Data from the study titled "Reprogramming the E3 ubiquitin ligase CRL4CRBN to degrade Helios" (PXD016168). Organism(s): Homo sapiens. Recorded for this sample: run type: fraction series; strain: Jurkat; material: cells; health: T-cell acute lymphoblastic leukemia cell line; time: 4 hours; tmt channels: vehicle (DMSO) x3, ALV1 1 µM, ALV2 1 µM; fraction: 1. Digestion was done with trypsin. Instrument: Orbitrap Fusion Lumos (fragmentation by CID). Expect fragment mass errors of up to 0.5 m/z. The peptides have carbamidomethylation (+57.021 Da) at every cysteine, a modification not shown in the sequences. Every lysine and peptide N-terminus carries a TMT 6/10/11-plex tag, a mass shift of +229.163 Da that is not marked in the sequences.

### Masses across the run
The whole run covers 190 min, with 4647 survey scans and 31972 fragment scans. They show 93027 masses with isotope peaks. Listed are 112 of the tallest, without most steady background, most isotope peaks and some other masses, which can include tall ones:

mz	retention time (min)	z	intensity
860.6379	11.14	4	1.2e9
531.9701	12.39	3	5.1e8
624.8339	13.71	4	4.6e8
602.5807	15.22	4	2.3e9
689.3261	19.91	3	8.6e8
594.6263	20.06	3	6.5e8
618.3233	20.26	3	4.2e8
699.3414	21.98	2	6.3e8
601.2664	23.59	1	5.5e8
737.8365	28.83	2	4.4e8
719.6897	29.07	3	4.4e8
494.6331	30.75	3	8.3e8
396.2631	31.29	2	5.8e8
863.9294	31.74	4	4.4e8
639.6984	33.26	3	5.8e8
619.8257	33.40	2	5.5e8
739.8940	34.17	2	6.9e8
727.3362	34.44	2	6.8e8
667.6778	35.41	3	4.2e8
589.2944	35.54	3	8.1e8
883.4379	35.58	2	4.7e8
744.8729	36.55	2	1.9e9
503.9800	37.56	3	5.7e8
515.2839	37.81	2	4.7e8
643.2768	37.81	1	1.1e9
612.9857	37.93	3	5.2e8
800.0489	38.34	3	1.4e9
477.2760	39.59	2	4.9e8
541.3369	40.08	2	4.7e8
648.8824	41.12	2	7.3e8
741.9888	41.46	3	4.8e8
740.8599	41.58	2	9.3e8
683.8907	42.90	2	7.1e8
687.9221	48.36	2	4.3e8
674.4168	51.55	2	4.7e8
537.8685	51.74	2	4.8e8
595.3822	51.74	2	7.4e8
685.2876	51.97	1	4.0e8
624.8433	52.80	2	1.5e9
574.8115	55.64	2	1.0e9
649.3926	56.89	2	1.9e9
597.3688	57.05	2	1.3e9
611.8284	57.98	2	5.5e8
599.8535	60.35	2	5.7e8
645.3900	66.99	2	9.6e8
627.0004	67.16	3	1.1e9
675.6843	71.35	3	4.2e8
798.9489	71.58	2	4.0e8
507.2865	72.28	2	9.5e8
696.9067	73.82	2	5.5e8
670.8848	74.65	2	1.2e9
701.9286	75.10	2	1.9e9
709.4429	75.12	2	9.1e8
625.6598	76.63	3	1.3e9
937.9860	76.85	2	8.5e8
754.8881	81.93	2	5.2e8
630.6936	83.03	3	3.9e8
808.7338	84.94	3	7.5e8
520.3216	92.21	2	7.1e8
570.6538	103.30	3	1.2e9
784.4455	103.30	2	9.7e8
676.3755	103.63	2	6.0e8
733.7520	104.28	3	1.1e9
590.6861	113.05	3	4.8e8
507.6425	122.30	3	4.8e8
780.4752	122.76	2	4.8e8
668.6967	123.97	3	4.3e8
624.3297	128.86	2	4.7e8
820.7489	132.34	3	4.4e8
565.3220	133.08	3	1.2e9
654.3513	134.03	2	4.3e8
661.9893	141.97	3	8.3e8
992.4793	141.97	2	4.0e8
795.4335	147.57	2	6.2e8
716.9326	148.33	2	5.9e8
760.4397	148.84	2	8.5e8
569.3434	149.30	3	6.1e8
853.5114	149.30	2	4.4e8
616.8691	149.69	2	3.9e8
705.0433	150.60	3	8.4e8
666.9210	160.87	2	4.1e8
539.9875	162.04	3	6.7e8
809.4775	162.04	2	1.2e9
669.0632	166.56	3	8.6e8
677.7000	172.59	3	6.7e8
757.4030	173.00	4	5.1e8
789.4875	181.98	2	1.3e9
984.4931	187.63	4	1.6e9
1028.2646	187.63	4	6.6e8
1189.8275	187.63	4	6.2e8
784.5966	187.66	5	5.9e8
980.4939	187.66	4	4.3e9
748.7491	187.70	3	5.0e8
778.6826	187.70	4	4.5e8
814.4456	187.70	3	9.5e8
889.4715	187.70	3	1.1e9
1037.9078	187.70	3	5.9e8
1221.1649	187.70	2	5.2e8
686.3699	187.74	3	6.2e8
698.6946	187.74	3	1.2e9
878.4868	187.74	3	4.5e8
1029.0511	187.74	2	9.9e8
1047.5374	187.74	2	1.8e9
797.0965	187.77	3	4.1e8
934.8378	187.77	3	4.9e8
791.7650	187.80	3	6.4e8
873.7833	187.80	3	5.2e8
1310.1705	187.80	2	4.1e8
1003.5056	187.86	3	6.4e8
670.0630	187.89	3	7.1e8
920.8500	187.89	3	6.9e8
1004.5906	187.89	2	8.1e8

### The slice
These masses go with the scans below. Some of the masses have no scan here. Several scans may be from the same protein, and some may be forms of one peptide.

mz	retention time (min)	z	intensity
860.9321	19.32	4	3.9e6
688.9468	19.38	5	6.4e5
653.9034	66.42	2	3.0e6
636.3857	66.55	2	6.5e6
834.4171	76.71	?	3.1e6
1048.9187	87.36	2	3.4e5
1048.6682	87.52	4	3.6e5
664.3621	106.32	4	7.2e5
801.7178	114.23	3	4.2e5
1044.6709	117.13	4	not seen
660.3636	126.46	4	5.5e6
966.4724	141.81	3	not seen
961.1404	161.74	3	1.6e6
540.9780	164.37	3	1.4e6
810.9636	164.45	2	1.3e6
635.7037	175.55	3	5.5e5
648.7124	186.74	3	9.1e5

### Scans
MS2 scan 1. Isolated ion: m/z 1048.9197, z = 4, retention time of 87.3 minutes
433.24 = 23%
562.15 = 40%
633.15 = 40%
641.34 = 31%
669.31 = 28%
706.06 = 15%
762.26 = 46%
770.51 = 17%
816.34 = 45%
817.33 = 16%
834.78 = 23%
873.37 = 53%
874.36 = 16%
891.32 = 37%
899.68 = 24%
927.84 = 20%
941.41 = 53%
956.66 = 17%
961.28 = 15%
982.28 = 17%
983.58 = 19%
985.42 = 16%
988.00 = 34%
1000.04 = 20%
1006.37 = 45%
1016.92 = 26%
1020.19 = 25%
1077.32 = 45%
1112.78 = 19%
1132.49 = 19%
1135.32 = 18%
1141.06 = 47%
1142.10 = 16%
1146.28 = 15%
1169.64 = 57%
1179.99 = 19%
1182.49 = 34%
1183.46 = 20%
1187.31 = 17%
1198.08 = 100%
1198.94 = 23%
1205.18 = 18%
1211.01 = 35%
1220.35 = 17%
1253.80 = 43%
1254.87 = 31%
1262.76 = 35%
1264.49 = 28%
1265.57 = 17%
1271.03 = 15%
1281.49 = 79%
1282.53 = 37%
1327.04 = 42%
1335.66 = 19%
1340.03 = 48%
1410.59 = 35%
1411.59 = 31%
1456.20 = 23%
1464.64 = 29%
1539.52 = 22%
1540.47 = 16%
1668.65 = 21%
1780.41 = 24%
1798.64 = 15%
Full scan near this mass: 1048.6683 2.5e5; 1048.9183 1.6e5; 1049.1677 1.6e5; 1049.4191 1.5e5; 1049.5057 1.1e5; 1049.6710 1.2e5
Shortlist:
#1 YFEM[+15.9949]GPPDVEEEEGGGQGEEEEEEEEDEEAEEER isolated at M+1 - very high, 99%
Explained peaks:
433.24 = 23% [y3]
562.15 = 40% [y4]
633.15 = 40% [y5]
641.34 = 31% [a3]
669.31 = 28% [b3]
706.06 = 15% [?]
762.26 = 46% [y6]
770.51 = 17% [b11²⁺]
816.34 = 45% [b4]
817.33 = 16% [b4 iso1]
834.78 = 23% [b12²⁺]
873.37 = 53% [b5]
874.36 = 16% [b5 iso1]
891.32 = 37% [y7]
899.68 = 24% [?]
927.84 = 20% [b14²⁺]
941.41 = 53% [?]
956.66 = 17% [?]
961.28 = 15% [?]
982.28 = 17% [?]
983.58 = 19% [?]
985.42 = 16% [?]
988.00 = 34% [?]
1000.04 = 20% [?]
1006.37 = 45% [y8]
1016.92 = 26% [?]
1020.19 = 25% [?]
1077.32 = 45% [b18²⁺]
1112.78 = 19% [y18²⁺]
1132.49 = 19% [?]
1135.32 = 18% [y9]
1141.06 = 47% [y19²⁺]
1142.10 = 16% [?]
1146.28 = 15% [?]
1169.64 = 57% [y20²⁺]
1179.99 = 19% [?]
1182.49 = 34% [b8]
1183.46 = 20% [b8 iso1]
1187.31 = 17% [?]
1198.08 = 100% [y21²⁺]
1198.94 = 23% [?]
1205.18 = 18% [?]
1211.01 = 35% [?]
1220.35 = 17% [?]
1253.80 = 43% [?]
1254.87 = 31% [?]
1262.76 = 35% [y22²⁺]
1264.49 = 28% [y10]
1265.57 = 17% [y10 iso1]
1271.03 = 15% [b21²⁺]
1281.49 = 79% [b9]
1282.53 = 37% [b9 iso1]
1327.04 = 42% [y23²⁺]
1335.66 = 19% [b22²⁺]
1340.03 = 48% [?]
1410.59 = 35% [b10]
1411.59 = 31% [b10 iso1]
1456.20 = 23% [y25²⁺]
1464.64 = 29% [b24²⁺]
1539.52 = 22% [b11]
1540.47 = 16% [b11 iso1]
1668.65 = 21% [b12]
1780.41 = 24% [?]
1798.64 = 15% [?]

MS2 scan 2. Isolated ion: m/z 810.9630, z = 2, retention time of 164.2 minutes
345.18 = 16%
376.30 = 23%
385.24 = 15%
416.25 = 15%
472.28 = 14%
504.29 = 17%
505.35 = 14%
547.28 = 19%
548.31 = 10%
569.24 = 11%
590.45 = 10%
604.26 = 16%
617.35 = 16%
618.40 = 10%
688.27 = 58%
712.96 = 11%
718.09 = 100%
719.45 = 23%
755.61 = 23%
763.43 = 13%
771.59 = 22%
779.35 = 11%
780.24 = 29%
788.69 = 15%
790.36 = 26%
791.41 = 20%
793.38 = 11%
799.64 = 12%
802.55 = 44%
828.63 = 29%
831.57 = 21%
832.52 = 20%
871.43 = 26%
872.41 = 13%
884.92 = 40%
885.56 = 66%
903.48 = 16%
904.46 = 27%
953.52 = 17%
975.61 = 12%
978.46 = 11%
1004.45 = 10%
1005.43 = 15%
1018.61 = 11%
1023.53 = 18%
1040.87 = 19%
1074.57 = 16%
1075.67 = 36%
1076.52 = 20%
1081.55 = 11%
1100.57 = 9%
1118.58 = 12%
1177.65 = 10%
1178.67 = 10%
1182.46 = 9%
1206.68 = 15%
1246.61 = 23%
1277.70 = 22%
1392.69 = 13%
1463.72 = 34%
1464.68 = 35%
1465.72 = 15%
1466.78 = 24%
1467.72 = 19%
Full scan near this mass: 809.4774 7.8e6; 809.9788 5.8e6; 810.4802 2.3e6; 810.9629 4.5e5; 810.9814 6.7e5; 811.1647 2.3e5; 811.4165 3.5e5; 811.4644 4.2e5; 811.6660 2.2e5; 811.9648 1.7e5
Shortlist:
#1 DAMGWLTLQK - very high, 99%
Explained peaks:
345.18 = 16% [b1]
376.30 = 23% [y1]
385.24 = 15% [?]
416.25 = 15% [b2]
472.28 = 14% [?]
504.29 = 17% [y2]
505.35 = 14% [?]
547.28 = 19% [b3]
548.31 = 10% [?]
569.24 = 11% [?]
590.45 = 10% [?]
604.26 = 16% [b4]
617.35 = 16% [y3]
618.40 = 10% [?]
688.27 = 58% [?]
712.96 = 11% [?]
718.09 = 100% [?]
719.45 = 23% [?]
755.61 = 23% [?]
763.43 = 13% [?]
771.59 = 22% [?]
779.35 = 11% [?]
780.24 = 29% [?]
788.69 = 15% [?]
790.36 = 26% [b5]
791.41 = 20% [?]
793.38 = 11% [?]
799.64 = 12% [?]
802.55 = 44% [?]
828.63 = 29% [?]
831.57 = 21% [y5]
832.52 = 20% [?]
871.43 = 26% [?]
872.41 = 13% [?]
884.92 = 40% [?]
885.56 = 66% [?]
903.48 = 16% [b6]
904.46 = 27% [?]
953.52 = 17% [?]
975.61 = 12% [?]
978.46 = 11% [?]
1004.45 = 10% [b7]
1005.43 = 15% [?]
1018.61 = 11% [?]
1023.53 = 18% [?]
1040.87 = 19% [?]
1074.57 = 16% [y7]
1075.67 = 36% [?]
1076.52 = 20% [?]
1081.55 = 11% [?]
1100.57 = 9% [?]
1118.58 = 12% [?]
1177.65 = 10% [?]
1178.67 = 10% [?]
1182.46 = 9% [?]
1206.68 = 15% [?]
1246.61 = 23% [?]
1277.70 = 22% [?]
1392.69 = 13% [?]
1463.72 = 34% [?]
1464.68 = 35% [?]
1465.72 = 15% [?]
1466.78 = 24% [?]
1467.72 = 19% [?]

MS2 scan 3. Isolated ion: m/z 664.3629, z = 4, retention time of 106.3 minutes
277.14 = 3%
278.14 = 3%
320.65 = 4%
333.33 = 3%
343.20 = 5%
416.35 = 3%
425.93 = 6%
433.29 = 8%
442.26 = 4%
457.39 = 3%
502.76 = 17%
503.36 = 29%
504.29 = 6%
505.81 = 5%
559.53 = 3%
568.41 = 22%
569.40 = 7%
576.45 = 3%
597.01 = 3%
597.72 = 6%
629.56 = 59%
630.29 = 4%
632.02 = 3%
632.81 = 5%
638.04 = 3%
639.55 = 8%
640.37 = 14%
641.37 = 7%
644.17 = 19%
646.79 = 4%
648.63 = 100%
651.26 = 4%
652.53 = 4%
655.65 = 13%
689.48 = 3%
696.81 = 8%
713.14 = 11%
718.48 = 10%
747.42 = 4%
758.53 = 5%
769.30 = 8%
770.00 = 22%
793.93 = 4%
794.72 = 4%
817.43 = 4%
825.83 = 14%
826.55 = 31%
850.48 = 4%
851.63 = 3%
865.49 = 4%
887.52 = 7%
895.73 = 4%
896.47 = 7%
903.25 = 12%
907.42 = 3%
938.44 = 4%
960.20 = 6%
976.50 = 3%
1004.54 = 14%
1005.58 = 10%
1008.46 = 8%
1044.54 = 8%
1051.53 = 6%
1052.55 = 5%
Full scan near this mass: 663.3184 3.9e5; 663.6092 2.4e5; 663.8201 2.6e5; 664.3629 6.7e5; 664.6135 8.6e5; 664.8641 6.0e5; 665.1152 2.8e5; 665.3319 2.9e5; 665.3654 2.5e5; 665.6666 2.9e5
Shortlist:
#1 LPQPAESSTHM[+15.9949]LLPGPLHSLQR - very high, 99%
Explained peaks:
277.14 = 3% [?]
278.14 = 3% [?]
320.65 = 4% [?]
333.33 = 3% [?]
343.20 = 5% [b1]
416.35 = 3% [y3]
425.93 = 6% [?]
433.29 = 8% [?]
442.26 = 4% [?]
457.39 = 3% [?]
502.76 = 17% [y9²⁺]
503.36 = 29% [y4]
504.29 = 6% [y4 iso1]
505.81 = 5% [?]
559.53 = 3% [?]
568.41 = 22% [b3]
569.40 = 7% [b3 iso1]
576.45 = 3% [?]
597.01 = 3% [?]
597.72 = 6% [?]
629.56 = 59% [?]
630.29 = 4% [?]
632.02 = 3% [?]
632.81 = 5% [?]
638.04 = 3% [?]
639.55 = 8% [?]
640.37 = 14% [y5]
641.37 = 7% [y5 iso1]
644.17 = 19% [?]
646.79 = 4% [?]
648.63 = 100% [?]
651.26 = 4% [?]
652.53 = 4% [?]
655.65 = 13% [?]
689.48 = 3% [y12²⁺]
696.81 = 8% [y19³⁺]
713.14 = 11% [b11²⁺]
718.48 = 10% [b5-H2O or b18³⁺]
747.42 = 4% [?]
758.53 = 5% [?]
769.30 = 8% [b12²⁺]
770.00 = 22% [?]
793.93 = 4% [?]
794.72 = 4% [?]
817.43 = 4% [?]
825.83 = 14% [b13²⁺]
826.55 = 31% [?]
850.48 = 4% [y7]
851.63 = 3% [?]
865.49 = 4% [b6]
887.52 = 7% [?]
895.73 = 4% [y16²⁺]
896.47 = 7% [?]
903.25 = 12% [b15²⁺]
907.42 = 3% [y8]
938.44 = 4% [?]
960.20 = 6% [y17²⁺]
976.50 = 3% [?]
1004.54 = 14% [y9]
1005.58 = 10% [y9 iso1]
1008.46 = 8% [?]
1044.54 = 8% [y19²⁺]
1051.53 = 6% [?]
1052.55 = 5% [?]

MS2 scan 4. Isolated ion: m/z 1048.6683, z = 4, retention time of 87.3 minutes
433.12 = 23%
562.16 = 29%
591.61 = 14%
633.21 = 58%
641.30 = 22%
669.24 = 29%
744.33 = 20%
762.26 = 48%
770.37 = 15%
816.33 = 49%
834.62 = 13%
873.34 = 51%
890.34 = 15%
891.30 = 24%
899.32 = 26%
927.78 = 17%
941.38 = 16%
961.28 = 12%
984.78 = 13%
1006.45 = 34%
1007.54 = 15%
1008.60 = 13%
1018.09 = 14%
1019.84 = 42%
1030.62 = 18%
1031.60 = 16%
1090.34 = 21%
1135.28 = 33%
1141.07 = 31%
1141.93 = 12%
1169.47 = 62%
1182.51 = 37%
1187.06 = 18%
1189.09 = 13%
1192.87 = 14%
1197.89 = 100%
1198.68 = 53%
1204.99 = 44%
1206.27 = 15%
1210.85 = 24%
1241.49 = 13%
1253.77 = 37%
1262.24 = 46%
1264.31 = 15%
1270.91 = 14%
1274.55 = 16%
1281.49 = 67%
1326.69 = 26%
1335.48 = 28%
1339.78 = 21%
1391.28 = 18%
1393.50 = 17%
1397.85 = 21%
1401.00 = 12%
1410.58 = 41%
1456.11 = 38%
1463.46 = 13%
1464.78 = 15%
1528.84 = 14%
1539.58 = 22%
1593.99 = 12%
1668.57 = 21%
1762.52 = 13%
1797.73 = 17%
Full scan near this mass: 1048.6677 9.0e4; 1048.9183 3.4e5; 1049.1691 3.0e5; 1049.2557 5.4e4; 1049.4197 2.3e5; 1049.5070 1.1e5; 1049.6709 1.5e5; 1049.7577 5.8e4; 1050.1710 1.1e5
Shortlist:
#1 YFEM[+15.9949]GPPDVEEEEGGGQGEEEEEEEEDEEAEEER - very high, 99%
Explained peaks:
433.12 = 23% [y3]
562.16 = 29% [y4]
591.61 = 14% [?]
633.21 = 58% [y5]
641.30 = 22% [a3]
669.24 = 29% [b3]
744.33 = 20% [y6-H2O]
762.26 = 48% [y6]
770.37 = 15% [b11²⁺]
816.33 = 49% [b4]
834.62 = 13% [?]
873.34 = 51% [b5]
890.34 = 15% [?]
891.30 = 24% [y7]
899.32 = 26% [b13²⁺]
927.78 = 17% [?]
941.38 = 16% [?]
961.28 = 12% [?]
984.78 = 13% [?]
1006.45 = 34% [y8]
1007.54 = 15% [y8 iso1]
1008.60 = 13% [?]
1018.09 = 14% [?]
1019.84 = 42% [y16²⁺]
1030.62 = 18% [?]
1031.60 = 16% [?]
1090.34 = 21% [?]
1135.28 = 33% [y9]
1141.07 = 31% [y19²⁺]
1141.93 = 12% [?]
1169.47 = 62% [y20²⁺]
1182.51 = 37% [b8]
1187.06 = 18% [?]
1189.09 = 13% [y21-H2O²⁺]
1192.87 = 14% [?]
1197.89 = 100% [y21²⁺]
1198.68 = 53% [?]
1204.99 = 44% [?]
1206.27 = 15% [?]
1210.85 = 24% [?]
1241.49 = 13% [?]
1253.77 = 37% [?]
1262.24 = 46% [y22²⁺ or b21-H2O²⁺]
1264.31 = 15% [y10]
1270.91 = 14% [b21²⁺]
1274.55 = 16% [?]
1281.49 = 67% [b9]
1326.69 = 26% [b22-H2O²⁺ or y23²⁺]
1335.48 = 28% [b22²⁺]
1339.78 = 21% [?]
1391.28 = 18% [b23-H2O²⁺ or y24²⁺]
1393.50 = 17% [y11]
1397.85 = 21% [?]
1401.00 = 12% [?]
1410.58 = 41% [b10]
1456.11 = 38% [y25²⁺]
1463.46 = 13% [?]
1464.78 = 15% [b24²⁺]
1528.84 = 14% [?]
1539.58 = 22% [b11]
1593.99 = 12% [b26²⁺]
1668.57 = 21% [b12]
1762.52 = 13% [y31²⁺ or y14-H2O]
1797.73 = 17% [b13]

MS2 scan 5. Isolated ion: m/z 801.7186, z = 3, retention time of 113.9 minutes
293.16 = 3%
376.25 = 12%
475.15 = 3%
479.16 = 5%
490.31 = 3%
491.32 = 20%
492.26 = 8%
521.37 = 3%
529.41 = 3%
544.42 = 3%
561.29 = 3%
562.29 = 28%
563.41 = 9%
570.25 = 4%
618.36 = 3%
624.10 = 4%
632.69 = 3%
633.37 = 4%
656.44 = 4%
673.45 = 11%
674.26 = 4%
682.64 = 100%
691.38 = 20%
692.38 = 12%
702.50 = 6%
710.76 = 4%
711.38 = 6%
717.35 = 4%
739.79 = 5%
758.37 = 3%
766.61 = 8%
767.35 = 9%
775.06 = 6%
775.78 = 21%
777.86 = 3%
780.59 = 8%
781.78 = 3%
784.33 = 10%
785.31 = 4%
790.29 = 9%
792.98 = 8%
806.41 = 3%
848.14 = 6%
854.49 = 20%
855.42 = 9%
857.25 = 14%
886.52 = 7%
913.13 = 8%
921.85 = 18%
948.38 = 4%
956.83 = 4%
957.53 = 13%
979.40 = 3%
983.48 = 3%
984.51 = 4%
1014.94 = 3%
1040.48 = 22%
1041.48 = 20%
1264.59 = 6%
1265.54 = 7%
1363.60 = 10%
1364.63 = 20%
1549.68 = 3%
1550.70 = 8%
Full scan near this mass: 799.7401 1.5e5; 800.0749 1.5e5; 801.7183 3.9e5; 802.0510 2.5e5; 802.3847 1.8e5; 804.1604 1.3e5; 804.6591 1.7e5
Shortlist:
#1 LADYNGDDGNVGEYEADK - very high, 99%
Explained peaks:
293.16 = 3% [?]
376.25 = 12% [y1]
475.15 = 3% [?]
479.16 = 5% [?]
490.31 = 3% [?]
491.32 = 20% [y2]
492.26 = 8% [?]
521.37 = 3% [?]
529.41 = 3% [b3]
544.42 = 3% [?]
561.29 = 3% [?]
562.29 = 28% [y3]
563.41 = 9% [y3 iso1]
570.25 = 4% [y8²⁺]
618.36 = 3% [y9-H2O²⁺]
624.10 = 4% [?]
632.69 = 3% [b10²⁺]
633.37 = 4% [?]
656.44 = 4% [?]
673.45 = 11% [b11-H2O²⁺ or y4-H2O]
674.26 = 4% [?]
682.64 = 100% [b11²⁺]
691.38 = 20% [y4]
692.38 = 12% [?]
702.50 = 6% [?]
710.76 = 4% [b12²⁺]
711.38 = 6% [?]
717.35 = 4% [?]
739.79 = 5% [?]
758.37 = 3% [?]
766.61 = 8% [?]
767.35 = 9% [?]
775.06 = 6% [?]
775.78 = 21% [b13²⁺]
777.86 = 3% [?]
780.59 = 8% [?]
781.78 = 3% [?]
784.33 = 10% [?]
785.31 = 4% [?]
790.29 = 9% [y13-H2O²⁺]
792.98 = 8% [?]
806.41 = 3% [b5]
848.14 = 6% [?]
854.49 = 20% [y5]
855.42 = 9% [y5 iso1]
857.25 = 14% [b14²⁺]
886.52 = 7% [?]
913.13 = 8% [?]
921.85 = 18% [b15²⁺]
948.38 = 4% [?]
956.83 = 4% [b16²⁺]
957.53 = 13% [?]
979.40 = 3% [?]
983.48 = 3% [y6]
984.51 = 4% [?]
1014.94 = 3% [?]
1040.48 = 22% [y7]
1041.48 = 20% [?]
1264.59 = 6% [b10]
1265.54 = 7% [?]
1363.60 = 10% [b11]
1364.63 = 20% [?]
1549.68 = 3% [b13]
1550.70 = 8% [?]

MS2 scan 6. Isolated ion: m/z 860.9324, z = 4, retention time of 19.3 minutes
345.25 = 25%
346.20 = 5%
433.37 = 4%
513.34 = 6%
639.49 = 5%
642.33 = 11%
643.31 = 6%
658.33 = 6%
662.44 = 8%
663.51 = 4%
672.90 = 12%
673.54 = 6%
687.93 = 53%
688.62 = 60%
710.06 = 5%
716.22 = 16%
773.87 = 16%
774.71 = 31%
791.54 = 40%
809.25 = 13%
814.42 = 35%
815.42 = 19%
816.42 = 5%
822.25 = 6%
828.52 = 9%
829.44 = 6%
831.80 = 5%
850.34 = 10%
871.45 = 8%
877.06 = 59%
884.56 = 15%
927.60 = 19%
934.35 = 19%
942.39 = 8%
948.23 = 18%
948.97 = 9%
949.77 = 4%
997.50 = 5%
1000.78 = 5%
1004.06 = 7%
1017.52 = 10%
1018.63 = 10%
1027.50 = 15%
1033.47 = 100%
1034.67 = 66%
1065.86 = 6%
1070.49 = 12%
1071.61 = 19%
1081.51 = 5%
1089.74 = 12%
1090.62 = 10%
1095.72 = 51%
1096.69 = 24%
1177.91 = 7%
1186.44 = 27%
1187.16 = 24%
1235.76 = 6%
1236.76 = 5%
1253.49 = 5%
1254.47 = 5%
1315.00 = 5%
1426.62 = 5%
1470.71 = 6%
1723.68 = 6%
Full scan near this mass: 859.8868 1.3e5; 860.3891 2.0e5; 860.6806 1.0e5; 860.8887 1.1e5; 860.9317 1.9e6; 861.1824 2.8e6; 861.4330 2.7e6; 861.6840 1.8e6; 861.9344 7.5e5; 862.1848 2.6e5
Shortlist:
#1 DPAEGDGAQPEETPRDGDKPEETQGK - very high, 99%
Explained peaks:
345.25 = 25% [b1]
346.20 = 5% [?]
433.37 = 4% [y2]
513.34 = 6% [b3]
639.49 = 5% [?]
642.33 = 11% [b4]
643.31 = 6% [b4 iso1]
658.33 = 6% [?]
662.44 = 8% [y4]
663.51 = 4% [y4 iso1]
672.90 = 12% [y14³⁺]
673.54 = 6% [?]
687.93 = 53% [y8²⁺]
688.62 = 60% [?]
710.06 = 5% [?]
716.22 = 16% [?]
773.87 = 16% [y10²⁺]
774.71 = 31% [?]
791.54 = 40% [y5]
809.25 = 13% [?]
814.42 = 35% [b6]
815.42 = 19% [b6 iso1]
816.42 = 5% [?]
822.25 = 6% [?]
828.52 = 9% [?]
829.44 = 6% [?]
831.80 = 5% [y11²⁺]
850.34 = 10% [?]
871.45 = 8% [b7]
877.06 = 59% [?]
884.56 = 15% [b21³⁺]
927.60 = 19% [?]
934.35 = 19% [?]
942.39 = 8% [b8]
948.23 = 18% [b16²⁺]
948.97 = 9% [y13-H2O²⁺]
949.77 = 4% [?]
997.50 = 5% [?]
1000.78 = 5% [?]
1004.06 = 7% [?]
1017.52 = 10% [y7]
1018.63 = 10% [?]
1027.50 = 15% [?]
1033.47 = 100% [?]
1034.67 = 66% [?]
1065.86 = 6% [?]
1070.49 = 12% [b9]
1071.61 = 19% [?]
1081.51 = 5% [?]
1089.74 = 12% [?]
1090.62 = 10% [?]
1095.72 = 51% [?]
1096.69 = 24% [?]
1177.91 = 7% [?]
1186.44 = 27% [y17²⁺]
1187.16 = 24% [?]
1235.76 = 6% [?]
1236.76 = 5% [?]
1253.49 = 5% [?]
1254.47 = 5% [?]
1315.00 = 5% [?]
1426.62 = 5% [?]
1470.71 = 6% [?]
1723.68 = 6% [?]

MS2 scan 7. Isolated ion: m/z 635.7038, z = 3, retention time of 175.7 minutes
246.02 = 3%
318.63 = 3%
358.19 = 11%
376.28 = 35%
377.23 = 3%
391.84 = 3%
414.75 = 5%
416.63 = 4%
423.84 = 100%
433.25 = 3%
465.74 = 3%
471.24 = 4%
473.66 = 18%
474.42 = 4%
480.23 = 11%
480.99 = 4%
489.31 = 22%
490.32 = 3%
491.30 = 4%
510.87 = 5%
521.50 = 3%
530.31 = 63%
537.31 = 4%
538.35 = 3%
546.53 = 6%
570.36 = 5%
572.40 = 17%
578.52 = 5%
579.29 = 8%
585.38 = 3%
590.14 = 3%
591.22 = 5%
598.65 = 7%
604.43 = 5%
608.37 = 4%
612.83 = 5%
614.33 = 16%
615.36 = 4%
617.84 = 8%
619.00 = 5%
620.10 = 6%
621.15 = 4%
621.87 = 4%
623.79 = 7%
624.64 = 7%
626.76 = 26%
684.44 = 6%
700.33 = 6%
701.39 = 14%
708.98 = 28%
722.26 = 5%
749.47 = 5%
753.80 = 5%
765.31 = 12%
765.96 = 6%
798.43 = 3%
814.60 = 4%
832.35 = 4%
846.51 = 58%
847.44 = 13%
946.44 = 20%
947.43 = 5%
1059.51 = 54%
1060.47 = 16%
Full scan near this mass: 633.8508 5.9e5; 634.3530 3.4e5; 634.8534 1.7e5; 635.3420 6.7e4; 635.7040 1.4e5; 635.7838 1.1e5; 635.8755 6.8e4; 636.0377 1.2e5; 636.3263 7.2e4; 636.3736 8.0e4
Shortlist:
#1 TQLEMNLPLM[+15.9949]IK - very high, 99%
Explained peaks:
246.02 = 3% [?]
318.63 = 3% [?]
358.19 = 11% [y1-H2O]
376.28 = 35% [y1]
377.23 = 3% [y1 iso1]
391.84 = 3% [?]
414.75 = 5% [?]
416.63 = 4% [?]
423.84 = 100% [y5²⁺]
433.25 = 3% [?]
465.74 = 3% [?]
471.24 = 4% [?]
473.66 = 18% [b6²⁺]
474.42 = 4% [?]
480.23 = 11% [y6²⁺]
480.99 = 4% [?]
489.31 = 22% [y2]
490.32 = 3% [y2 iso1]
491.30 = 4% [?]
510.87 = 5% [?]
521.50 = 3% [?]
530.31 = 63% [b7²⁺]
537.31 = 4% [y7²⁺]
538.35 = 3% [?]
546.53 = 6% [?]
570.36 = 5% [?]
572.40 = 17% [b3]
578.52 = 5% [?]
579.29 = 8% [?]
585.38 = 3% [?]
590.14 = 3% [?]
591.22 = 5% [?]
598.65 = 7% [?]
604.43 = 5% [?]
608.37 = 4% [?]
612.83 = 5% [?]
614.33 = 16% [?]
615.36 = 4% [?]
617.84 = 8% [?]
619.00 = 5% [?]
620.10 = 6% [?]
621.15 = 4% [?]
621.87 = 4% [?]
623.79 = 7% [?]
624.64 = 7% [?]
626.76 = 26% [?]
684.44 = 6% [?]
700.33 = 6% [?]
701.39 = 14% [b4]
708.98 = 28% [b10²⁺]
722.26 = 5% [?]
749.47 = 5% [y4]
753.80 = 5% [?]
765.31 = 12% [b11²⁺]
765.96 = 6% [?]
798.43 = 3% [?]
814.60 = 4% [?]
832.35 = 4% [b5]
846.51 = 58% [y5]
847.44 = 13% [y5 iso1]
946.44 = 20% [b6]
947.43 = 5% [b6 iso1]
1059.51 = 54% [b7]
1060.47 = 16% [b7 iso1]

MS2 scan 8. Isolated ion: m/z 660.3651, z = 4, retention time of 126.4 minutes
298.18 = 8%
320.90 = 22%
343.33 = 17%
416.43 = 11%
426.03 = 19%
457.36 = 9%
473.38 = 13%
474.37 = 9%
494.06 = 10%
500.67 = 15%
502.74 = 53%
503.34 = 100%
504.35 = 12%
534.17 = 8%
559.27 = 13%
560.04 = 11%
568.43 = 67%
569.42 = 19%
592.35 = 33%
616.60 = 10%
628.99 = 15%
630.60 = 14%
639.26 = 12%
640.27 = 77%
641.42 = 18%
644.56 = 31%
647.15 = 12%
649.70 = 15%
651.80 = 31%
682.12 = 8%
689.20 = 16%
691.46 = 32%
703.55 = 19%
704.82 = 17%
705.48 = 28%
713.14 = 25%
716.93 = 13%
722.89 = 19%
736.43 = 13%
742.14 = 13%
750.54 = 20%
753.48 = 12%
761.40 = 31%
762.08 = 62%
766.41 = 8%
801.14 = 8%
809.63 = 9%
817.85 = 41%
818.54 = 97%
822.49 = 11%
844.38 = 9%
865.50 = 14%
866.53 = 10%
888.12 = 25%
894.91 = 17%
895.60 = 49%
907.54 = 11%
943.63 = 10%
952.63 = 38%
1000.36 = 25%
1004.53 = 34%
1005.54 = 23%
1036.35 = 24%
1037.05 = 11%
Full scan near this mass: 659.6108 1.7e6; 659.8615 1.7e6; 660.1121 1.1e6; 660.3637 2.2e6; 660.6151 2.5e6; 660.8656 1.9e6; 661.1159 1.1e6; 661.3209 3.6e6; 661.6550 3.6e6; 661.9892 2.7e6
Compared with scan 3, this peptide measures about 15.99 Da lighter. The peaks in common include that scan's b1, b3, b6, y3, y4, y5, y8 and y9. Shifted by that mass, divided by the ion's charge: scan 3's b11²⁺ to 704.82, b12²⁺ to 761.40, b13²⁺ to 817.85, y19²⁺ to 1036.35, y19³⁺ to 691.46.
Shortlist:
#1 LPQPAESSTHMLLPGPLHSLQR - very high, 99%
Explained peaks:
298.18 = 8% [?]
320.90 = 22% [y5²⁺]
343.33 = 17% [b1]
416.43 = 11% [y3]
426.03 = 19% [y7²⁺]
457.36 = 9% [?]
473.38 = 13% [?]
474.37 = 9% [?]
494.06 = 10% [?]
500.67 = 15% [?]
502.74 = 53% [?]
503.34 = 100% [y4]
504.35 = 12% [y4 iso1]
534.17 = 8% [?]
559.27 = 13% [?]
560.04 = 11% [?]
568.43 = 67% [b3]
569.42 = 19% [b3 iso1]
592.35 = 33% [y16³⁺]
616.60 = 10% [?]
628.99 = 15% [?]
630.60 = 14% [?]
639.26 = 12% [?]
640.27 = 77% [y5]
641.42 = 18% [y5 iso1]
644.56 = 31% [?]
647.15 = 12% [?]
649.70 = 15% [?]
651.80 = 31% [?]
682.12 = 8% [?]
689.20 = 16% [?]
691.46 = 32% [y19³⁺]
703.55 = 19% [?]
704.82 = 17% [b11²⁺]
705.48 = 28% [?]
713.14 = 25% [?]
716.93 = 13% [?]
722.89 = 19% [?]
736.43 = 13% [b5 or y6-NH3]
742.14 = 13% [?]
750.54 = 20% [?]
753.48 = 12% [y6]
761.40 = 31% [b12²⁺]
762.08 = 62% [?]
766.41 = 8% [?]
801.14 = 8% [?]
809.63 = 9% [?]
817.85 = 41% [b13²⁺]
818.54 = 97% [?]
822.49 = 11% [?]
844.38 = 9% [y15²⁺]
865.50 = 14% [b6]
866.53 = 10% [?]
888.12 = 25% [?]
894.91 = 17% [?]
895.60 = 49% [?]
907.54 = 11% [y8]
943.63 = 10% [?]
952.63 = 38% [?]
1000.36 = 25% [b17²⁺]
1004.53 = 34% [y9]
1005.54 = 23% [y9 iso1]
1036.35 = 24% [y19²⁺]
1037.05 = 11% [?]

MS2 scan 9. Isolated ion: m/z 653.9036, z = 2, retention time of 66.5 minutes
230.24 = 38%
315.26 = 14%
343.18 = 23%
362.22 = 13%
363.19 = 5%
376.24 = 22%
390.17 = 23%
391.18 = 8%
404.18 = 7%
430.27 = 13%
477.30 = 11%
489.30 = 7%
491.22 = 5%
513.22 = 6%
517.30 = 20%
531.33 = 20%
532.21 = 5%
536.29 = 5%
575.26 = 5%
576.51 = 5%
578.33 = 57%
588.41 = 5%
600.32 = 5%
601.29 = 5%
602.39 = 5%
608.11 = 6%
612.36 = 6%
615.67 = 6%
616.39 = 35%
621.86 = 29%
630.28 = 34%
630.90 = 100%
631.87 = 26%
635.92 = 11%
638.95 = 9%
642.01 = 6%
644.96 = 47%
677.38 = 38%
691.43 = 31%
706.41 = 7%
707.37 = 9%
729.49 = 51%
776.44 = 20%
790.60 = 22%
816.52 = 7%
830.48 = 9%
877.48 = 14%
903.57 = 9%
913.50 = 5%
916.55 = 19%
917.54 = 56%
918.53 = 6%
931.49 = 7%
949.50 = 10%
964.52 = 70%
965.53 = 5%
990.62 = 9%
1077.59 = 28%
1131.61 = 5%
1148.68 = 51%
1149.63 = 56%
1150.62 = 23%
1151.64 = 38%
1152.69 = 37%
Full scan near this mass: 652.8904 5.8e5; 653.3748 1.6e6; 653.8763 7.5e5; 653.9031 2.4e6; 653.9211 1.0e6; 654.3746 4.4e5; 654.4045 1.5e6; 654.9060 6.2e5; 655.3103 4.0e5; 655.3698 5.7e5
Shortlist:
#1 ISTVVSS[+27.9949]K - high, 85%
#2 something else - very low, 15%
Explained peaks:
230.24 = 38% [?]
315.26 = 14% [a1]
343.18 = 23% [b1]
362.22 = 13% [?]
363.19 = 5% [?]
376.24 = 22% [y1]
390.17 = 23% [?]
391.18 = 8% [?]
404.18 = 7% [?]
430.27 = 13% [b2]
477.30 = 11% [?]
489.30 = 7% [?]
491.22 = 5% [y2]
513.22 = 6% [b3-H2O]
517.30 = 20% [?]
531.33 = 20% [b3]
532.21 = 5% [b3 iso1]
536.29 = 5% [?]
575.26 = 5% [?]
576.51 = 5% [?]
578.33 = 57% [y3]
588.41 = 5% [?]
600.32 = 5% [?]
601.29 = 5% [?]
602.39 = 5% [?]
608.11 = 6% [?]
612.36 = 6% [b4-H2O]
615.67 = 6% [?]
616.39 = 35% [?]
621.86 = 29% [?]
630.28 = 34% [b4]
630.90 = 100% [?]
631.87 = 26% [?]
635.92 = 11% [?]
638.95 = 9% [?]
642.01 = 6% [?]
644.96 = 47% [precursor-H2O²⁺]
677.38 = 38% [y4]
691.43 = 31% [?]
706.41 = 7% [?]
707.37 = 9% [?]
729.49 = 51% [b5]
776.44 = 20% [y5]
790.60 = 22% [?]
816.52 = 7% [b6]
830.48 = 9% [?]
877.48 = 14% [y6]
903.57 = 9% [?]
913.50 = 5% [b7-H2O]
916.55 = 19% [?]
917.54 = 56% [?]
918.53 = 6% [?]
931.49 = 7% [b7]
949.50 = 10% [?]
964.52 = 70% [y7]
965.53 = 5% [y7 iso1]
990.62 = 9% [?]
1077.59 = 28% [?]
1131.61 = 5% [?]
1148.68 = 51% [?]
1149.63 = 56% [?]
1150.62 = 23% [?]
1151.64 = 38% [?]
1152.69 = 37% [?]

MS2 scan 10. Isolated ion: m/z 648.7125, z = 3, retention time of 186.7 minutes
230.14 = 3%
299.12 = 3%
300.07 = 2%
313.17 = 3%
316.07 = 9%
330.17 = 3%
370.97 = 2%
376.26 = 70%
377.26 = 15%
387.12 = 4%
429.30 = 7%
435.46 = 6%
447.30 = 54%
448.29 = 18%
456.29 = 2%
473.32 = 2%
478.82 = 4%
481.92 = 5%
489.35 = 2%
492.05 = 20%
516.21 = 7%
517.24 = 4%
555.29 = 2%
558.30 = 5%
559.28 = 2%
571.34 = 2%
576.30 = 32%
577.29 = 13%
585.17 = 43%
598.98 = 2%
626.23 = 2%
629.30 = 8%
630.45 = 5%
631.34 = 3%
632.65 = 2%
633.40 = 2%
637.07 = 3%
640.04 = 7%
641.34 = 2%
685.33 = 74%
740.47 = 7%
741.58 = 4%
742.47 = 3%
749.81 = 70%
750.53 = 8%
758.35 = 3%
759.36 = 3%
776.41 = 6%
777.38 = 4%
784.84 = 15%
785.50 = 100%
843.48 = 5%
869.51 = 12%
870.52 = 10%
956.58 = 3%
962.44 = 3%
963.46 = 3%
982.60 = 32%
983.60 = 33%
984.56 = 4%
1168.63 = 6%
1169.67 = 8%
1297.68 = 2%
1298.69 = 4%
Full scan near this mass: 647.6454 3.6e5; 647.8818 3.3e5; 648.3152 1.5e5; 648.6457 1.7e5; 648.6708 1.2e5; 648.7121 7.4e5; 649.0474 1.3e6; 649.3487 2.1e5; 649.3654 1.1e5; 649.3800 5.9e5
Shortlist:
#1 LIGQVEIWEAEAK - very high, 99%
Explained peaks:
230.14 = 3% [?]
299.12 = 3% [?]
300.07 = 2% [?]
313.17 = 3% [?]
316.07 = 9% [?]
330.17 = 3% [?]
370.97 = 2% [?]
376.26 = 70% [y1]
377.26 = 15% [y1 iso1]
387.12 = 4% [?]
429.30 = 7% [y2-H2O]
435.46 = 6% [b6²⁺]
447.30 = 54% [y2]
448.29 = 18% [y2 iso1]
456.29 = 2% [b2]
473.32 = 2% [?]
478.82 = 4% [?]
481.92 = 5% [y6²⁺]
489.35 = 2% [?]
492.05 = 20% [b7²⁺]
516.21 = 7% [?]
517.24 = 4% [?]
555.29 = 2% [?]
558.30 = 5% [y3-H2O]
559.28 = 2% [?]
571.34 = 2% [?]
576.30 = 32% [y3]
577.29 = 13% [y3 iso1]
585.17 = 43% [b8²⁺]
598.98 = 2% [?]
626.23 = 2% [?]
629.30 = 8% [y4-H2O]
630.45 = 5% [?]
631.34 = 3% [?]
632.65 = 2% [?]
633.40 = 2% [?]
637.07 = 3% [?]
640.04 = 7% [?]
641.34 = 2% [b4]
685.33 = 74% [b10²⁺]
740.47 = 7% [b5]
741.58 = 4% [b5 iso1]
742.47 = 3% [?]
749.81 = 70% [b11²⁺]
750.53 = 8% [?]
758.35 = 3% [y5-H2O]
759.36 = 3% [?]
776.41 = 6% [y5]
777.38 = 4% [?]
784.84 = 15% [b12²⁺]
785.50 = 100% [?]
843.48 = 5% [?]
869.51 = 12% [b6]
870.52 = 10% [?]
956.58 = 3% [?]
962.44 = 3% [y6]
963.46 = 3% [?]
982.60 = 32% [b7]
983.60 = 33% [?]
984.56 = 4% [?]
1168.63 = 6% [b8]
1169.67 = 8% [?]
1297.68 = 2% [b9]
1298.69 = 4% [?]

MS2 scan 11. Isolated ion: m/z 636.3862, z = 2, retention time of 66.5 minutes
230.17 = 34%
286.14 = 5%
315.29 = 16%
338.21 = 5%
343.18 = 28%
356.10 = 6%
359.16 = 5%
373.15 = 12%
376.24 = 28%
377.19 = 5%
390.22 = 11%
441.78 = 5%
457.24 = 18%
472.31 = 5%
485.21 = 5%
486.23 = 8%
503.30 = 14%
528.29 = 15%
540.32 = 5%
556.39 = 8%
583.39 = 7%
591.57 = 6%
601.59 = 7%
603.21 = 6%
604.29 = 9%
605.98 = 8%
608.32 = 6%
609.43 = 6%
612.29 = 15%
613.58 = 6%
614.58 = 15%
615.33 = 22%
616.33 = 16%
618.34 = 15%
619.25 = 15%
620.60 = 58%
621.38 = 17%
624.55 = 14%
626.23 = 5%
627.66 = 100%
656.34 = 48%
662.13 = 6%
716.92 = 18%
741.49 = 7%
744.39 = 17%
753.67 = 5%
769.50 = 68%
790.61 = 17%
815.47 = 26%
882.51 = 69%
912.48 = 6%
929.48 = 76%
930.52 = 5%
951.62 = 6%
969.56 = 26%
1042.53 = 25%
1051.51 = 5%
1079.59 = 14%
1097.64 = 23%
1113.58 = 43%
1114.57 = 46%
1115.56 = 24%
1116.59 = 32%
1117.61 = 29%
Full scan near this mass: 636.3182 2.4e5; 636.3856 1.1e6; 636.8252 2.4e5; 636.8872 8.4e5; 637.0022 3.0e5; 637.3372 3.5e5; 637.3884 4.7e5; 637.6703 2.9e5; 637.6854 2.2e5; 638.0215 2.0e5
Shortlist:
#1 LNAQILSQR - very high, 99%
Explained peaks:
230.17 = 34% [?]
286.14 = 5% [y2-NH3]
315.29 = 16% [a1]
338.21 = 5% [?]
343.18 = 28% [b1]
356.10 = 6% [?]
359.16 = 5% [?]
373.15 = 12% [y3-NH3 or y6²⁺]
376.24 = 28% [?]
377.19 = 5% [?]
390.22 = 11% [y3]
441.78 = 5% [?]
457.24 = 18% [b2]
472.31 = 5% [?]
485.21 = 5% [y4-H2O]
486.23 = 8% [y4-NH3]
503.30 = 14% [y4]
528.29 = 15% [b3]
540.32 = 5% [?]
556.39 = 8% [?]
583.39 = 7% [?]
591.57 = 6% [?]
601.59 = 7% [?]
603.21 = 6% [?]
604.29 = 9% [?]
605.98 = 8% [?]
608.32 = 6% [?]
609.43 = 6% [?]
612.29 = 15% [?]
613.58 = 6% [?]
614.58 = 15% [?]
615.33 = 22% [?]
616.33 = 16% [y5]
618.34 = 15% [?]
619.25 = 15% [?]
620.60 = 58% [?]
621.38 = 17% [?]
624.55 = 14% [?]
626.23 = 5% [?]
627.66 = 100% [precursor-H2O²⁺]
656.34 = 48% [b4]
662.13 = 6% [?]
716.92 = 18% [?]
741.49 = 7% [a5]
744.39 = 17% [y6]
753.67 = 5% [?]
769.50 = 68% [b5]
790.61 = 17% [?]
815.47 = 26% [y7]
882.51 = 69% [b6]
912.48 = 6% [y8-NH3]
929.48 = 76% [y8]
930.52 = 5% [y8 iso1]
951.62 = 6% [b7-H2O]
969.56 = 26% [b7]
1042.53 = 25% [?]
1051.51 = 5% [?]
1079.59 = 14% [b8-H2O]
1097.64 = 23% [b8]
1113.58 = 43% [?]
1114.57 = 46% [?]
1115.56 = 24% [?]
1116.59 = 32% [?]
1117.61 = 29% [?]

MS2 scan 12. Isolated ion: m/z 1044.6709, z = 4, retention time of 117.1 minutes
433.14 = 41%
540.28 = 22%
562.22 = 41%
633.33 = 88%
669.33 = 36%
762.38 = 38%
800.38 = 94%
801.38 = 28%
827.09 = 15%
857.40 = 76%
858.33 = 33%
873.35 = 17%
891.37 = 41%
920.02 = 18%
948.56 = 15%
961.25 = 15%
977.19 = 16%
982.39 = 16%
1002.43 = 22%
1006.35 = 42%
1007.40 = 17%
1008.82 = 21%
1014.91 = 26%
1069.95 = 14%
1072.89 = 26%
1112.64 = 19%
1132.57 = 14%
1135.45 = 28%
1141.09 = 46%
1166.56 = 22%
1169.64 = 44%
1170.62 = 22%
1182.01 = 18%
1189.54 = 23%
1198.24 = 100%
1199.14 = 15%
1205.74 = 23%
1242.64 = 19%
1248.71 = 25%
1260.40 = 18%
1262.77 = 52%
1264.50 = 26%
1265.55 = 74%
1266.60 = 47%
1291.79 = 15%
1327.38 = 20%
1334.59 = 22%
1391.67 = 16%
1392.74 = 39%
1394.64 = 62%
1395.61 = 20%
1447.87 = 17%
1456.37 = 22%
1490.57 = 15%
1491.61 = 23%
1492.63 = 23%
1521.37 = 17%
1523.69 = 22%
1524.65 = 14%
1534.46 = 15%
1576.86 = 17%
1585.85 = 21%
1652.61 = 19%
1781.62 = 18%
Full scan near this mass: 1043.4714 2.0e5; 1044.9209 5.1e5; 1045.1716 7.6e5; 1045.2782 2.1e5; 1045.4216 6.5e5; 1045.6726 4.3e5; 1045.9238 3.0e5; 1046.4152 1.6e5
Against scan 4, this peptide measures about 15.99 Da lighter. The peaks in common include scan 4's y6, y7, y8, y9, y10, y19²⁺, y20²⁺ and y21²⁺. Shifted by that mass: that scan's b4 to 800.38, b5 to 857.40, b8 to 1166.56, b9 to 1265.55, b10 to 1394.64.
Shortlist:
#1 YFEMGPPDVEEEEGGGQGEEEEEEEEDEEAEEER - very high, 99%
Explained peaks:
433.14 = 41% [y3]
540.28 = 22% [b2]
562.22 = 41% [y4]
633.33 = 88% [y5]
669.33 = 36% [b3]
762.38 = 38% [y6]
800.38 = 94% [b4]
801.38 = 28% [b4 iso1]
827.09 = 15% [?]
857.40 = 76% [b5]
858.33 = 33% [b5 iso1]
873.35 = 17% [y7-H2O]
891.37 = 41% [y7]
920.02 = 18% [b14²⁺]
948.56 = 15% [b15²⁺]
961.25 = 15% [?]
977.19 = 16% [?]
982.39 = 16% [?]
1002.43 = 22% [?]
1006.35 = 42% [y8]
1007.40 = 17% [y8 iso1]
1008.82 = 21% [?]
1014.91 = 26% [?]
1069.95 = 14% [b18²⁺]
1072.89 = 26% [?]
1112.64 = 19% [y18²⁺]
1132.57 = 14% [?]
1135.45 = 28% [y9]
1141.09 = 46% [y19²⁺]
1166.56 = 22% [b8]
1169.64 = 44% [y20²⁺]
1170.62 = 22% [?]
1182.01 = 18% [?]
1189.54 = 23% [?]
1198.24 = 100% [y21²⁺]
1199.14 = 15% [?]
1205.74 = 23% [?]
1242.64 = 19% [?]
1248.71 = 25% [?]
1260.40 = 18% [?]
1262.77 = 52% [y22²⁺]
1264.50 = 26% [y10]
1265.55 = 74% [b9]
1266.60 = 47% [b9 iso1]
1291.79 = 15% [?]
1327.38 = 20% [y23²⁺ or b22²⁺]
1334.59 = 22% [?]
1391.67 = 16% [y24²⁺]
1392.74 = 39% [?]
1394.64 = 62% [b10]
1395.61 = 20% [b10 iso1]
1447.87 = 17% [?]
1456.37 = 22% [y25²⁺ or b24²⁺]
1490.57 = 15% [?]
1491.61 = 23% [?]
1492.63 = 23% [?]
1521.37 = 17% [b25²⁺]
1523.69 = 22% [b11]
1524.65 = 14% [b11 iso1]
1534.46 = 15% [?]
1576.86 = 17% [b26-H2O²⁺]
1585.85 = 21% [b26²⁺]
1652.61 = 19% [b12]
1781.62 = 18% [?]

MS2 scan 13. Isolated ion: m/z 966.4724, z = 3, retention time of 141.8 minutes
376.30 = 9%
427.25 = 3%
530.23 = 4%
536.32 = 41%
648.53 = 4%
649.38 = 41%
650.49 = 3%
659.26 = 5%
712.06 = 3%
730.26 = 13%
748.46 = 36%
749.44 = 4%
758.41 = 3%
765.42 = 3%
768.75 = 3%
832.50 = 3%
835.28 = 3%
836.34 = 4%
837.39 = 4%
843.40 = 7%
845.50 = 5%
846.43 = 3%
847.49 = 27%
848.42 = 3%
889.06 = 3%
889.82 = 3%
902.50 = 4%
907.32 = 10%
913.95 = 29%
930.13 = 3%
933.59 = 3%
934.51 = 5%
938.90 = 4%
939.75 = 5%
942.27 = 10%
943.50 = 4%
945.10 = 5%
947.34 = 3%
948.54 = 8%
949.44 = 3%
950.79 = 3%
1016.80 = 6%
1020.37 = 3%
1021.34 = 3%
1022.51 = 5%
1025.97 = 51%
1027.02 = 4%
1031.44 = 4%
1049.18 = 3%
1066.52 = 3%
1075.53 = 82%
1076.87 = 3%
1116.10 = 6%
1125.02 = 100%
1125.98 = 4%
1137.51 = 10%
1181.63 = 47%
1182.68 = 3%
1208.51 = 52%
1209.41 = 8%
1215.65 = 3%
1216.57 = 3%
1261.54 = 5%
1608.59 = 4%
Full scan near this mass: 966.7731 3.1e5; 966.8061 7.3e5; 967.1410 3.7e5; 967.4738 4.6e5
Shortlist:
#1 M[+15.9949]VCEAADDAPSSEEEAIVVLCK - very high, 99%
Explained peaks:
376.30 = 9% [y1]
427.25 = 3% [?]
530.23 = 4% [?]
536.32 = 41% [y2]
648.53 = 4% [?]
649.38 = 41% [y3]
650.49 = 3% [y3 iso1]
659.26 = 5% [?]
712.06 = 3% [?]
730.26 = 13% [?]
748.46 = 36% [y4]
749.44 = 4% [y4 iso1]
758.41 = 3% [?]
765.42 = 3% [b4]
768.75 = 3% [?]
832.50 = 3% [?]
835.28 = 3% [?]
836.34 = 4% [b5]
837.39 = 4% [?]
843.40 = 7% [?]
845.50 = 5% [y13²⁺]
846.43 = 3% [?]
847.49 = 27% [y5]
848.42 = 3% [y5 iso1]
889.06 = 3% [?]
889.82 = 3% [?]
902.50 = 4% [?]
907.32 = 10% [b6]
913.95 = 29% [?]
930.13 = 3% [?]
933.59 = 3% [?]
934.51 = 5% [?]
938.90 = 4% [?]
939.75 = 5% [?]
942.27 = 10% [?]
943.50 = 4% [?]
945.10 = 5% [?]
947.34 = 3% [?]
948.54 = 8% [?]
949.44 = 3% [?]
950.79 = 3% [?]
1016.80 = 6% [?]
1020.37 = 3% [?]
1021.34 = 3% [?]
1022.51 = 5% [?]
1025.97 = 51% [b17²⁺]
1027.02 = 4% [?]
1031.44 = 4% [y17²⁺]
1049.18 = 3% [?]
1066.52 = 3% [?]
1075.53 = 82% [b18²⁺]
1076.87 = 3% [?]
1116.10 = 6% [b19-H2O²⁺]
1125.02 = 100% [b19²⁺]
1125.98 = 4% [?]
1137.51 = 10% [b8]
1181.63 = 47% [b20²⁺]
1182.68 = 3% [?]
1208.51 = 52% [b9]
1209.41 = 8% [b9 iso1]
1215.65 = 3% [?]
1216.57 = 3% [?]
1261.54 = 5% [?]
1608.59 = 4% [b13]

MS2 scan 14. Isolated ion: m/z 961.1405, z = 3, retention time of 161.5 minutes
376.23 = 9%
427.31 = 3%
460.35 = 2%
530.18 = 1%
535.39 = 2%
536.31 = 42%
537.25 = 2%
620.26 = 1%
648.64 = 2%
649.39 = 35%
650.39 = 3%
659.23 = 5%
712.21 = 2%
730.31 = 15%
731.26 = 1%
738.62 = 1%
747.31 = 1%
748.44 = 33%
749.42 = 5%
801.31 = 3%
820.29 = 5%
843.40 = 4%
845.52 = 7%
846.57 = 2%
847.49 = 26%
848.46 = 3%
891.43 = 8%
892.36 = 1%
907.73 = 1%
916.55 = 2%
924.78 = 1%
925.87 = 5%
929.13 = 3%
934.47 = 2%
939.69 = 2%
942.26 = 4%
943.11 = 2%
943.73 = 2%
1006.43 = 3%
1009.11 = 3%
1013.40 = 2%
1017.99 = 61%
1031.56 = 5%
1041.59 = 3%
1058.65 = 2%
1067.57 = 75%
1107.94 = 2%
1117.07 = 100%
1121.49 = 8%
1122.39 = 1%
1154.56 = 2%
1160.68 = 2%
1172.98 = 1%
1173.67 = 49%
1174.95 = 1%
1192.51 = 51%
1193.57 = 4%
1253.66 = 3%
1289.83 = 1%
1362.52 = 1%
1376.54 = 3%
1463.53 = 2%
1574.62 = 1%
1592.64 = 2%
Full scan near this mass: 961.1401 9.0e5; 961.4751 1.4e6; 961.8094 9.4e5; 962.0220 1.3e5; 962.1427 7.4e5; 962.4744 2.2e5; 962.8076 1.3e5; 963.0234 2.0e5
Against scan 13, this peptide measures about 16.00 Da lighter. Recurring here: scan 13's y1, y2, y3, y4, y5 and y13²⁺. Moved by the same mass: that scan's b5 to 820.29, b6 to 891.43, b8 to 1121.49, b9 to 1192.51, b13 to 1592.64.
Shortlist:
#1 MVCEAADDAPSSEEEAIVVLCK - very high, 99%
Explained peaks:
376.23 = 9% [y1]
427.31 = 3% [?]
460.35 = 2% [?]
530.18 = 1% [?]
535.39 = 2% [?]
536.31 = 42% [y2]
537.25 = 2% [y2 iso1]
620.26 = 1% [b3]
648.64 = 2% [?]
649.39 = 35% [y3]
650.39 = 3% [y3 iso1]
659.23 = 5% [?]
712.21 = 2% [?]
730.31 = 15% [y4-H2O]
731.26 = 1% [y4-H2O iso1]
738.62 = 1% [?]
747.31 = 1% [?]
748.44 = 33% [y4]
749.42 = 5% [?]
801.31 = 3% [?]
820.29 = 5% [b5]
843.40 = 4% [?]
845.52 = 7% [y13²⁺]
846.57 = 2% [?]
847.49 = 26% [y5]
848.46 = 3% [y5 iso1]
891.43 = 8% [b6]
892.36 = 1% [b6 iso1]
907.73 = 1% [?]
916.55 = 2% [?]
924.78 = 1% [?]
925.87 = 5% [b15²⁺]
929.13 = 3% [?]
934.47 = 2% [?]
939.69 = 2% [?]
942.26 = 4% [?]
943.11 = 2% [?]
943.73 = 2% [?]
1006.43 = 3% [b7]
1009.11 = 3% [b17-H2O²⁺]
1013.40 = 2% [?]
1017.99 = 61% [b17²⁺]
1031.56 = 5% [?]
1041.59 = 3% [?]
1058.65 = 2% [?]
1067.57 = 75% [?]
1107.94 = 2% [?]
1117.07 = 100% [b19²⁺]
1121.49 = 8% [b8]
1122.39 = 1% [b8 iso1]
1154.56 = 2% [?]
1160.68 = 2% [?]
1172.98 = 1% [?]
1173.67 = 49% [b20²⁺]
1174.95 = 1% [?]
1192.51 = 51% [b9]
1193.57 = 4% [b9 iso1]
1253.66 = 3% [b21²⁺]
1289.83 = 1% [?]
1362.52 = 1% [?]
1376.54 = 3% [b11]
1463.53 = 2% [?]
1574.62 = 1% [?]
1592.64 = 2% [b13]

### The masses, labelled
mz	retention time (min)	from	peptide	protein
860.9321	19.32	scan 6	DPAEGDGAQPEETPRDGDKPEETQGK	GANAB
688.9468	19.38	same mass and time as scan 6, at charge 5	DPAEGDGAQPEETPRDGDKPEETQGK	GANAB
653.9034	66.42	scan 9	ISTVVSS[+27.9949]K	SRP14
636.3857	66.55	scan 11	LNAQILSQR	SYNE2
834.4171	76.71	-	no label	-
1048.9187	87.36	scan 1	YFEM[+15.9949]GPPDVEEEEGGGQGEEEEEEEEDEEAEEER isolated at M+1	NISCH
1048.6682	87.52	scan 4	YFEM[+15.9949]GPPDVEEEEGGGQGEEEEEEEEDEEAEEER	NISCH
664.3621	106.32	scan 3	LPQPAESSTHM[+15.9949]LLPGPLHSLQR	SYNE2
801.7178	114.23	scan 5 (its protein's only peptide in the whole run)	LADYNGDDGNVGEYEADK	GOLM2 (rests on one peptide)
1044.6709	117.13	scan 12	YFEMGPPDVEEEEGGGQGEEEEEEEEDEEAEEER	NISCH
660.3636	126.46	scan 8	LPQPAESSTHMLLPGPLHSLQR	SYNE2
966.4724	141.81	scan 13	M[+15.9949]VCEAADDAPSSEEEAIVVLCK	URB1
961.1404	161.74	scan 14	MVCEAADDAPSSEEEAIVVLCK	URB1
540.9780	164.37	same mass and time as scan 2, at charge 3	DAMGWLTLQK	SYNE2
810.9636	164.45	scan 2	DAMGWLTLQK	SYNE2
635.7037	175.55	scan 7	TQLEMNLPLM[+15.9949]IK	SYNE2
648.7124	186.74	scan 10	LIGQVEIWEAEAK	SYNE2

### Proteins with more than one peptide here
- Scans 2, 3, 7, 8, 10 and 11: 5 peptides of Nesprin-2 (SYNE2, Q8WXH0). These scans cover residues 301-310, 665-676, 742-754, 3082-3090 and 5456-5477 of its 6885 residues.